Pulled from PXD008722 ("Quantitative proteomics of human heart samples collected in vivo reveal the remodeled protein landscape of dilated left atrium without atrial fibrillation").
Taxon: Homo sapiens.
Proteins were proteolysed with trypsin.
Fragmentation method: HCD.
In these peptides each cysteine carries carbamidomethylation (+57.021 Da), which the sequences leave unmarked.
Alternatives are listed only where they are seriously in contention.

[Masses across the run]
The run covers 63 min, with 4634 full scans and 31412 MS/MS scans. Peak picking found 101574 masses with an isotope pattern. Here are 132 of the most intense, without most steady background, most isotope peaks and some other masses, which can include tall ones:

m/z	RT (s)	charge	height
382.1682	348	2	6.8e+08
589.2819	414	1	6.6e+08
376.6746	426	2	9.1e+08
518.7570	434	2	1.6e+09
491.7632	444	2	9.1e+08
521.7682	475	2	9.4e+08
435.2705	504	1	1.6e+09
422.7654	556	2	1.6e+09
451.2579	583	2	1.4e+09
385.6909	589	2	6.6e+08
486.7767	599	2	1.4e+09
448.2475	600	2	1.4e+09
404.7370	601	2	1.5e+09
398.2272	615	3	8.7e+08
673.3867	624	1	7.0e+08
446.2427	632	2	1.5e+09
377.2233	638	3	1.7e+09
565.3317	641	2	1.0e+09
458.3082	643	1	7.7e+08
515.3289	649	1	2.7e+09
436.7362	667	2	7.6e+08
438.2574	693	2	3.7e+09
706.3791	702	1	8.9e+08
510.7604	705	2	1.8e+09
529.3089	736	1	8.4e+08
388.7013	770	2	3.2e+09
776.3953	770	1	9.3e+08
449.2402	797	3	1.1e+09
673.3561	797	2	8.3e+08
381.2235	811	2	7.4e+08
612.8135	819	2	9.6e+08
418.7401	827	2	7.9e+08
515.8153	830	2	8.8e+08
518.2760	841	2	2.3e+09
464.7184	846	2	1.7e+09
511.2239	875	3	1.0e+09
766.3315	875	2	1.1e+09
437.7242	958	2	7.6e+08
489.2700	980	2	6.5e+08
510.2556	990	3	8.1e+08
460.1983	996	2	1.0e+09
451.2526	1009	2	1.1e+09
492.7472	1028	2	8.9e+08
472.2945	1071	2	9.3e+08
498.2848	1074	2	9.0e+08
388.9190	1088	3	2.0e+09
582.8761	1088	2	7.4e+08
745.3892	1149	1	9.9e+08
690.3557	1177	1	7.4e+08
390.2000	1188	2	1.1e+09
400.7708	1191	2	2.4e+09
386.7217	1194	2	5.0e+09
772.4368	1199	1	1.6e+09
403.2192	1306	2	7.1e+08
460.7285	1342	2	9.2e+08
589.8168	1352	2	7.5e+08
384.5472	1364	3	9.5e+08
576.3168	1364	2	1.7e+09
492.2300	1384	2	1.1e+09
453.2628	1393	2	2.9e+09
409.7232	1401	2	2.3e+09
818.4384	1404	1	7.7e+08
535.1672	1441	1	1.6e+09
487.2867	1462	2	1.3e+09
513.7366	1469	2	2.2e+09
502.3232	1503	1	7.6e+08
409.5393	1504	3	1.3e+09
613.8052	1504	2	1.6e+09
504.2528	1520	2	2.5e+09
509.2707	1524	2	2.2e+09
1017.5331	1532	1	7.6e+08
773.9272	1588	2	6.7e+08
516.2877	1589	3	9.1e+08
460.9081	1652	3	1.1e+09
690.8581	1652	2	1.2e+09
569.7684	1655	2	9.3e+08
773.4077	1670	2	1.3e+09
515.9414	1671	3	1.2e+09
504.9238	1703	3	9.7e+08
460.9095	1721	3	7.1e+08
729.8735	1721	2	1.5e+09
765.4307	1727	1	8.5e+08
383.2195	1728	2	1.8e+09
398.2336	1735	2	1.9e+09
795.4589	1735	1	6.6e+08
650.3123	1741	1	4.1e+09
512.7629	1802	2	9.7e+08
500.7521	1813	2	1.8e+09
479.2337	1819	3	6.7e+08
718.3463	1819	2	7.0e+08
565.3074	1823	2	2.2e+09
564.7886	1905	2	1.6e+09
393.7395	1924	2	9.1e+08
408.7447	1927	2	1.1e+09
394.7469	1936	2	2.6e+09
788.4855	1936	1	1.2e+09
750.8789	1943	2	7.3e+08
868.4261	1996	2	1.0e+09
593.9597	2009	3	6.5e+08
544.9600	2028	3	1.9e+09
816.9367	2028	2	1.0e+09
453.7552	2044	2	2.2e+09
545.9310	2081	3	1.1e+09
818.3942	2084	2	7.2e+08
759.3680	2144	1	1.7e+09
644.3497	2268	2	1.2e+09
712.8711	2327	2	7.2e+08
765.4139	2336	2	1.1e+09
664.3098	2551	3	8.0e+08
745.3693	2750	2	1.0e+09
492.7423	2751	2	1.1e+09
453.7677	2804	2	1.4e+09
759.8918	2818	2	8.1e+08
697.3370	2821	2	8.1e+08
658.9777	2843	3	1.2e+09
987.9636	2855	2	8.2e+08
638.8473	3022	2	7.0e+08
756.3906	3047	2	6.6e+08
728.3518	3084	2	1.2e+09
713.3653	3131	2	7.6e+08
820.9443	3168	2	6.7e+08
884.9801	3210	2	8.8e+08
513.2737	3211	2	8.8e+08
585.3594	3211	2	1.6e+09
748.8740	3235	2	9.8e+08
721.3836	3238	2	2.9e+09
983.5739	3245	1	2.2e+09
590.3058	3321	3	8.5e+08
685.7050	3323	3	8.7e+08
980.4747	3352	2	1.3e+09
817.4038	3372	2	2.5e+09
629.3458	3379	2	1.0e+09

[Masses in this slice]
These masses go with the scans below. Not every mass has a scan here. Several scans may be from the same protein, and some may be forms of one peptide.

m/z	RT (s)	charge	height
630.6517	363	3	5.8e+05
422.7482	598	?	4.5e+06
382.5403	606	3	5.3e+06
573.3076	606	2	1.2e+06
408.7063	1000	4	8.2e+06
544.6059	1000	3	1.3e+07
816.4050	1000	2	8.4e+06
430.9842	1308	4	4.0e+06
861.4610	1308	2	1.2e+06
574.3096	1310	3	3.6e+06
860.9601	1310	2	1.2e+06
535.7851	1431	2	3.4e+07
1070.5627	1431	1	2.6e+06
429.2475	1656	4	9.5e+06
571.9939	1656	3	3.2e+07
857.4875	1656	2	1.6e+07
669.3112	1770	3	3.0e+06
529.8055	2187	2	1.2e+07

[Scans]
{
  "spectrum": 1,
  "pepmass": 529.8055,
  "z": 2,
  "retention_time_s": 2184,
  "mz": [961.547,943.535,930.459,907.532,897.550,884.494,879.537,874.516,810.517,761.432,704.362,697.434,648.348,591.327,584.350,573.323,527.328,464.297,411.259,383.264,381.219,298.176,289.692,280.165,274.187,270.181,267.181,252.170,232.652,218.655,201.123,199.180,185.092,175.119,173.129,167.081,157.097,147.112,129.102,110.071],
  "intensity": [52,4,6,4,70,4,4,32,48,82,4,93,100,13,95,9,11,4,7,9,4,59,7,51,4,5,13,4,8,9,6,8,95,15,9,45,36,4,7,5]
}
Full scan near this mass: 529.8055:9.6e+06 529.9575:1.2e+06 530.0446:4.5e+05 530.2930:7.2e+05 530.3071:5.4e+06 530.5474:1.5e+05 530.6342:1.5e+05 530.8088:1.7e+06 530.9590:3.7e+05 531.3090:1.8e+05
Candidate sequences:
#1 PSILGGM(ox)IVR | near certain, 99%
Source protein: ATP synthase peripheral stalk subunit OSCP, mitochondrial (ATP5PO, P48047)
Peak annotations:
ion	m/z
y1	175.119
y2	274.187
y5	591.327
y6	648.348
y7	761.432
y7^2	381.219
y8	874.516
y9	961.547
b2	185.092
b3	298.176
b4	411.259
b9	884.494
y5-CH4SO	527.328
y6-CH4SO	584.350
y7-CH4SO	697.434
y8-CH4SO	810.517
y9-CH4SO	897.550
y9-H2O	943.535
b2-H2O	167.081
b3-H2O	280.165
a2	157.097
a3	270.181
a4	383.264
internal-SI-CO	173.129
internal-SI	201.123

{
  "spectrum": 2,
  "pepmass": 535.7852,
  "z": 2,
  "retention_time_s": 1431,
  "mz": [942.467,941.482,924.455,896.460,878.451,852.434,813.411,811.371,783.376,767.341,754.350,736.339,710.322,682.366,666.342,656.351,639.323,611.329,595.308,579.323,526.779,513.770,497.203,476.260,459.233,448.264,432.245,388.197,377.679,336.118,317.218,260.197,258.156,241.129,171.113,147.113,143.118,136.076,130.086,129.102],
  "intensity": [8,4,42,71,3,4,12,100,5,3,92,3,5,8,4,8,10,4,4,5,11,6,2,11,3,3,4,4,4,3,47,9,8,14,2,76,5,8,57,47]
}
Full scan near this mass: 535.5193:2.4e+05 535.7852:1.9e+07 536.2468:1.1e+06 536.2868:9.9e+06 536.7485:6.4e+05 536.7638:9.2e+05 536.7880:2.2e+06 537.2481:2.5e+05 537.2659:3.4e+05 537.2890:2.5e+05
Candidate sequences:
#1 TRFAYDGLK | near certain, 99%
Source protein: NADH-ubiquinone oxidoreductase 75 kDa subunit, mitochondrial (NDUFS1, P28331)
Peak annotations:
ion	m/z
y1	147.113
y2	260.197
y3	317.218
y4	432.245
y5	595.308
y6	666.342
y7	813.411
b2	258.156
b4	476.260
b5	639.323
b6	754.350
b6^2	377.679
b7	811.371
b8	924.455
y1-H2O	129.102
y1-NH3	130.086
b2-NH3	241.129
b3-NH3	388.197
b4-NH3	459.233
b6-H2O	736.339
a4	448.264
a5	611.329
a7	783.376
a8	896.460
precursor-H2O^2	526.779
internal-GL-CO	143.118
internal-GL	171.113
internal-YDG	336.118
internal-FAYD	497.203
Y immonium	136.076

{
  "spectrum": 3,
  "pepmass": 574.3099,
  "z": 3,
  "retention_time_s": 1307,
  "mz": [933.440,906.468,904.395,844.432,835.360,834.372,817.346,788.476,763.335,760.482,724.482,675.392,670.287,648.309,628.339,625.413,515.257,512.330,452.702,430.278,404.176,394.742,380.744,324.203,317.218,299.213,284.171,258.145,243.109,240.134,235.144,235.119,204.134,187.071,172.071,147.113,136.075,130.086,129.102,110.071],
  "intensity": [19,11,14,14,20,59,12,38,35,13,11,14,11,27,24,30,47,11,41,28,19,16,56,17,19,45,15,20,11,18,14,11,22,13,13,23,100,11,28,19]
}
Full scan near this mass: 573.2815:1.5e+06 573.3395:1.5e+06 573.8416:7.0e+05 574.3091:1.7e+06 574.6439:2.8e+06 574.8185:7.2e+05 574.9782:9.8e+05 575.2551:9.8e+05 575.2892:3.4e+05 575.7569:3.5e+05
Candidate sequences:
#1 KRNLLYVADSYNHK | near certain, 99%
Source protein: NHL repeat-containing protein 2 (NHLRC2, Q8NBF2)
Peak annotations:
ion	m/z
y1	147.113
y2	284.171
y5	648.309
y6	763.335
y7	834.372
y8	933.440
b4	512.330
b5	625.413
b6	788.476
b6^2	394.742
y1-H2O	129.102
y1-NH3	130.086
y7-NH3	817.346
a6	760.482
internal-AD	187.071
H immonium	110.071
Y immonium	136.075

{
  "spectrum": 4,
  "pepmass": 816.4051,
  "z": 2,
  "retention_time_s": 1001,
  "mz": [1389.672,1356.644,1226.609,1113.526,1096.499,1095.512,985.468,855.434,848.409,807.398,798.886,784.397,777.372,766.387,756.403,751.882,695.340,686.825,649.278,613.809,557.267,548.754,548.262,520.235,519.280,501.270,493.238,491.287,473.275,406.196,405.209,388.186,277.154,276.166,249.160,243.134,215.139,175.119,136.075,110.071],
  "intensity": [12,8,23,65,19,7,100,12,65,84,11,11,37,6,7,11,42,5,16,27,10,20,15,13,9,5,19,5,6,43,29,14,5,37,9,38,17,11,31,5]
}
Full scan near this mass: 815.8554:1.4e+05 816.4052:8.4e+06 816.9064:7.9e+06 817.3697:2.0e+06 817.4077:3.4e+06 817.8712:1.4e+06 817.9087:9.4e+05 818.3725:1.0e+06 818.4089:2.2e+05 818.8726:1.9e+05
Candidate sequences:
#1 ELYIQHAKEDETR | near certain, 99%
Source protein: Transcription factor A, mitochondrial (TFAM, Q00059)
Peak annotations:
ion	m/z
y1	175.119
y2	276.166
y3	405.209
y4	520.235
y5	649.278
y6	777.372
y7	848.409
y8	985.468
y8^2	493.238
y9	1113.526
y9^2	557.267
y10	1226.609
y10^2	613.809
y11	1389.672
y11^2	695.340
y12^2	751.882
b2	243.134
b3	406.196
b4	519.280
b6	784.397
b7	855.434
b11	1356.644
y9-H2O	1095.512
y9-NH3	1096.499
y9-H2O^2	548.262
y9-NH3^2	548.754
y11-NH3^2	686.825
b3-H2O	388.186
b4-H2O	501.270
b6-H2O	766.387
a2	215.139
a4	491.287
a6	756.403
precursor-H2O^2	807.398
internal-LY-CO	249.160
internal-LY	277.154
H immonium	110.071
Y immonium	136.075

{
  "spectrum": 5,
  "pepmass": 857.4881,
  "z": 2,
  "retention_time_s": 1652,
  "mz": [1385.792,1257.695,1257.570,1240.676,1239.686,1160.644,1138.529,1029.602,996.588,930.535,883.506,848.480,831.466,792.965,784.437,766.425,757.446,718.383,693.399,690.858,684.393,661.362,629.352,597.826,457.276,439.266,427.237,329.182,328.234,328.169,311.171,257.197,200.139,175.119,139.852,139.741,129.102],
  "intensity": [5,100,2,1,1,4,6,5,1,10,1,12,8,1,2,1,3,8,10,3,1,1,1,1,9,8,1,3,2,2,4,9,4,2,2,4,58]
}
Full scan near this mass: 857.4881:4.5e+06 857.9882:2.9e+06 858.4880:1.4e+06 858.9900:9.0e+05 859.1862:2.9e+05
Candidate sequences:
#1 EAKKPMVVLGSSALQR | near certain, 99%
Source protein: NADH-ubiquinone oxidoreductase 75 kDa subunit, mitochondrial (NDUFS1, P28331)
Peak annotations:
ion	m/z
y1	175.119
y6	661.362
y7	718.383
y8	831.466
y9	930.535
y10	1029.602
y11	1160.644
y12	1257.695
y12^2	629.352
y13	1385.792
y13^2	693.399
y14^2	757.446
y15^2	792.965
b3	329.182
b4	457.276
b7	784.437
b8	883.506
b9	996.588
y12-H2O	1239.686
y12-NH3	1240.676
y13-H2O^2	684.393
b3-H2O	311.171
b4-H2O	439.266
b7-H2O	766.425
precursor-H2O^2	848.480
internal-AK	200.139
internal-KK	257.197
internal-PMV	328.169
internal-AKK	328.234
internal-PMVV	427.237

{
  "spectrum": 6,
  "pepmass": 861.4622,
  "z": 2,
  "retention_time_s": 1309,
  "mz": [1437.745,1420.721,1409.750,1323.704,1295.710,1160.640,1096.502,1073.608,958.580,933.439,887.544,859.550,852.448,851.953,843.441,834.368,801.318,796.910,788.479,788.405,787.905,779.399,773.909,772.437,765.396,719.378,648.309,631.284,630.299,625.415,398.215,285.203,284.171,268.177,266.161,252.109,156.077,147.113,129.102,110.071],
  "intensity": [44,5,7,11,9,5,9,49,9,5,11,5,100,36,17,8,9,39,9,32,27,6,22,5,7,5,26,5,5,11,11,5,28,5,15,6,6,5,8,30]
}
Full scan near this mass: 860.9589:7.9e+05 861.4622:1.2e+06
Candidate sequences:
#1 KRNLLYVADSYNHK at M+1 | near certain, 99%
Source protein: NHL repeat-containing protein 2 (NHLRC2, Q8NBF2)
Peak annotations:
ion	m/z
y1	147.113
y2	284.171
y3	398.215
y5	648.309
y7	834.368
y8	933.439
y9	1096.502
y13^2	796.910
b2	285.203
b5	625.415
b6	788.479
b7	887.544
b8	958.580
b9	1073.608
b10	1160.640
b11	1323.704
b12	1437.745
b12^2	719.378
b13^2	787.905
y1-H2O	129.102
y2-H2O	266.161
y5-H2O	630.299
y5-NH3	631.284
y13-NH3^2	788.405
b2-NH3	268.177
b12-NH3	1420.721
b13-NH3^2	779.399
a7	859.550
a11	1295.710
a12	1409.750
precursor-H2O^2	851.953
precursor-NH3^2	852.448
internal-NH	252.109
H immonium	110.071

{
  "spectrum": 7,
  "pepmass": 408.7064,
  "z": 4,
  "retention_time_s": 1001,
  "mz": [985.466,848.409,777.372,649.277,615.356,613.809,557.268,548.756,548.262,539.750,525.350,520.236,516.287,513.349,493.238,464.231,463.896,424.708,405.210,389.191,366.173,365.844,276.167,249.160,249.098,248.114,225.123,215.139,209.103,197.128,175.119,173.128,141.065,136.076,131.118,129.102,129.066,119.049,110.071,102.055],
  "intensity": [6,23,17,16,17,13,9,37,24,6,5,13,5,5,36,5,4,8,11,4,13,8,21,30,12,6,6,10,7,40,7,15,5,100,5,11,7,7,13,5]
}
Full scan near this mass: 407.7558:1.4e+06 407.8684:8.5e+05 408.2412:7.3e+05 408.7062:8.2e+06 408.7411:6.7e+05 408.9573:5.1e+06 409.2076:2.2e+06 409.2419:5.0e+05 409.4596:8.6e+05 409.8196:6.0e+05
The same neutral mass as scan 4, in a different charge state and at about the same time. Shared peaks include that scan's y4, y5, y6, y7, y8, y8^2, y9^2 and y10^2.
Candidate sequences:
#1 ELYIQHAKEDETR | near certain, 99%
Source protein: Transcription factor A, mitochondrial (TFAM, Q00059)
Peak annotations:
ion	m/z
y1	175.119
y2	276.167
y3	405.210
y4	520.236
y5	649.277
y6	777.372
y6^2	389.191
y7	848.409
y7^2	424.708
y8	985.466
y8^2	493.238
y9^2	557.268
y10^2	613.809
y11^3	463.896
y9-H2O^2	548.262
y9-NH3^2	548.756
b2-H2O	225.123
a1	102.055
a2	215.139
internal-HA	209.103
H immonium	110.071
Y immonium	136.076
y11^3+i	464.231

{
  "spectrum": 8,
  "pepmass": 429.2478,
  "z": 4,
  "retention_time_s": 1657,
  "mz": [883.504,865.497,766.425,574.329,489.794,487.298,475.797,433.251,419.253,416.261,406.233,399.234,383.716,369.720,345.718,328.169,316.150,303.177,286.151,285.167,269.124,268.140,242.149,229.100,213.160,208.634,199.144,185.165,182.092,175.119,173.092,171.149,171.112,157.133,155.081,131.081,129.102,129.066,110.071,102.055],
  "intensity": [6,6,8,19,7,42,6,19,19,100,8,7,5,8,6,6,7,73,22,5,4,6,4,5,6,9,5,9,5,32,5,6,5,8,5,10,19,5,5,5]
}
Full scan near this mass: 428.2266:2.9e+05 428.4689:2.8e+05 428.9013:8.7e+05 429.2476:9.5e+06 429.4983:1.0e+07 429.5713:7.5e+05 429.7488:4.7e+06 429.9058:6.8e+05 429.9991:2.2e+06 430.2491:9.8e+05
Candidate sequences:
#1 EAKKPMVVLGSSALQR | very likely, 90%
Source protein: NADH-ubiquinone oxidoreductase 75 kDa subunit, mitochondrial (NDUFS1, P28331)
Peak annotations:
ion	m/z
y1	175.119
y2	303.177
y3	416.261
y3^2	208.634
y4	487.298
y5	574.329
b8	883.504
y2-H2O	285.167
y2-NH3	286.151
y3-NH3	399.234
b7-H2O	766.425
b7-H2O^2	383.716
b8-H2O	865.497
b8-H2O^2	433.251
b9-H2O^2	489.794
a1	102.055
a2	173.092
internal-LG	171.112
internal-VV-CO	171.149
internal-VL-CO	185.165
internal-VV	199.144
internal-VL	213.160
internal-PM	229.100
internal-LQ	242.149
internal-PMV	328.169

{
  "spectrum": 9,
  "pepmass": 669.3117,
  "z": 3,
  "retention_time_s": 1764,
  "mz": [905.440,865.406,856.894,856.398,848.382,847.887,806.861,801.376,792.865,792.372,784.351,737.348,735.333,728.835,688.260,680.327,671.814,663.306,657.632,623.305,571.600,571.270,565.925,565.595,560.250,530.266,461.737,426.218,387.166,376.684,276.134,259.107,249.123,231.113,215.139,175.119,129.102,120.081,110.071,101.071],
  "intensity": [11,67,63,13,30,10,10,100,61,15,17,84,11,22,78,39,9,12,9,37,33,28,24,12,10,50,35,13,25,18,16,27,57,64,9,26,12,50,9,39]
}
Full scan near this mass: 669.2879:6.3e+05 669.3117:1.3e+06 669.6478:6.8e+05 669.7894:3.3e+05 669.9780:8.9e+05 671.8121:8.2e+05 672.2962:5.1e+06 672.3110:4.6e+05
Candidate sequences:
#1 EFQQNNWHAVGCGFRR | near certain, 99%
Source protein: Methionine adenosyltransferase 2 subunit beta (MAT2B, Q9NZL9)
Peak annotations:
ion	m/z
y1	175.119
y6^2	376.684
y7^2	426.218
y8^2	461.737
y9^2	530.266
y10^2	623.305
y11^2	680.327
y12^2	737.348
y13^2	801.376
y14^2	865.406
y6-NH3	735.333
y8-NH3	905.440
y11-NH3^2	671.814
y12-NH3^2	728.835
y13-NH3^2	792.865
y14-NH3^2	856.894
b2-H2O	259.107
b3-H2O	387.166
a2	249.123
precursor-H2O^3	663.306
internal-FQ	276.134
Q immonium	101.071
H immonium	110.071
F immonium	120.081

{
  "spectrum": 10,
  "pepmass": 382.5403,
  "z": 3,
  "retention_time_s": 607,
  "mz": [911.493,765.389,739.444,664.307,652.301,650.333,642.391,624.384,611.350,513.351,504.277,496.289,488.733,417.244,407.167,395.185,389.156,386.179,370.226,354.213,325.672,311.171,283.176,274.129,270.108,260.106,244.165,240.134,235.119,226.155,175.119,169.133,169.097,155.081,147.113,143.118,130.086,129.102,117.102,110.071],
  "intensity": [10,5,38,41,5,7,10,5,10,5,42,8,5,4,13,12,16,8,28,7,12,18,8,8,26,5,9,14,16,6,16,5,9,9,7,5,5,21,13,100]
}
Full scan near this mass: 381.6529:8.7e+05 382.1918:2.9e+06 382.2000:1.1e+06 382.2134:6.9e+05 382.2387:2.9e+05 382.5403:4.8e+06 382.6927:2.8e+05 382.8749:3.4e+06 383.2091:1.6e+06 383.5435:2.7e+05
Candidate sequences:
#1 HPGDPERLPK | near certain, 99%
Source protein: Transcription factor COE3 (EBF3, Q9H4W6) (or a close relative)
Peak annotations:
ion	m/z
y1	147.113
y2	244.165
y4	513.351
y5	642.391
y6	739.444
y6^2	370.226
y8	911.493
b2	235.119
b4	407.167
b7^2	395.185
y1-H2O	129.102
y1-NH3	130.086
y2-H2O	226.155
y5-H2O	624.384
b3-H2O	274.129
b4-H2O	389.156
b7-H2O^2	386.179
internal-PG	155.081
internal-PGD	270.108
internal-PERL	496.289
internal-PGDPER	652.301
H immonium	110.071

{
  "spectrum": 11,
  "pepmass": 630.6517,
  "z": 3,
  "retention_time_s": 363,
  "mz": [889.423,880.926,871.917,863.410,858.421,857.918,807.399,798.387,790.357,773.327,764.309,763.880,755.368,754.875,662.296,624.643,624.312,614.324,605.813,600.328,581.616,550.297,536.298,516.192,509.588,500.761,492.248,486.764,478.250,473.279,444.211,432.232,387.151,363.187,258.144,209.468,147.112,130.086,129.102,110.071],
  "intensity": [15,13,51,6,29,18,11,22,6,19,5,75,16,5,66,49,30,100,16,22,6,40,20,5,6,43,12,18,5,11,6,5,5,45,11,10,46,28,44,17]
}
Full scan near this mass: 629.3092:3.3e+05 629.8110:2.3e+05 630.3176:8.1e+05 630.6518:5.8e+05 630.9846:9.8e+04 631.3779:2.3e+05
Candidate sequences:
#1 RRHASAPSHVQPSDSEK at M+1 | very likely, 90%
Source protein: TBC1 domain family member 4 (TBC1D4, O60343)
Peak annotations:
ion	m/z
y1	147.112
y3	363.187
y6	662.296
y7	790.357
y8	889.423
b8^2	432.232
b9^2	500.761
b10^2	550.297
b11^2	614.324
b14^2	763.880
b15^2	807.399
b16^2	871.917
y1-H2O	129.102
y1-NH3	130.086
y2-H2O	258.144
y7-NH3	773.327
y16-H2O^2	857.918
b9-NH3^2	492.248
b11-NH3^2	605.813
b14-H2O^2	754.875
b14-NH3^2	755.368
b15-H2O^2	798.387
b16-NH3^2	863.410
precursor-H2O^3	624.312
precursor-NH3^3	624.643
internal-PSDS	387.151
internal-PSDSE	516.192
H immonium	110.071
y16-H2O^2+i	858.421

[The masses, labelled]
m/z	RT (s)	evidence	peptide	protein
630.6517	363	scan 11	RRHASAPSHVQPSDSEK at M+1	TBC1D4
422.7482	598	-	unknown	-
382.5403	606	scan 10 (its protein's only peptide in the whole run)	HPGDPERLPK	EBF3 (or a close relative) (rests on one peptide)
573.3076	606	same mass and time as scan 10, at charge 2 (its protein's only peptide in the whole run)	HPGDPERLPK	EBF3 (or a close relative) (rests on one peptide)
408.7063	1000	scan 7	ELYIQHAKEDETR	TFAM
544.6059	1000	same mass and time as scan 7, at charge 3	ELYIQHAKEDETR	TFAM
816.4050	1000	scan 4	ELYIQHAKEDETR	TFAM
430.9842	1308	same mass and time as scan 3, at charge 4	KRNLLYVADSYNHK	NHLRC2
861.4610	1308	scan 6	KRNLLYVADSYNHK at M+1	NHLRC2
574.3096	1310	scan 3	KRNLLYVADSYNHK	NHLRC2
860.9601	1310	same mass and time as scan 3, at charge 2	KRNLLYVADSYNHK	NHLRC2
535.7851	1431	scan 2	TRFAYDGLK	NDUFS1
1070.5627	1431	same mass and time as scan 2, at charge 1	TRFAYDGLK	NDUFS1
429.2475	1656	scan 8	EAKKPMVVLGSSALQR	NDUFS1
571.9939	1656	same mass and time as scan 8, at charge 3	EAKKPMVVLGSSALQR	NDUFS1
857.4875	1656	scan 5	EAKKPMVVLGSSALQR	NDUFS1
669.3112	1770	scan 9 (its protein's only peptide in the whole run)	EFQQNNWHAVGCGFRR	MAT2B (rests on one peptide)
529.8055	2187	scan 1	PSILGGM(ox)IVR	ATP5PO

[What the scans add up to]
- Scans 2, 5 and 8: 2 peptides of NADH-ubiquinone oxidoreductase 75 kDa subunit, mitochondrial (NDUFS1, P28331). These scans cover residues 290-298 and 468-483 of its 727 residues.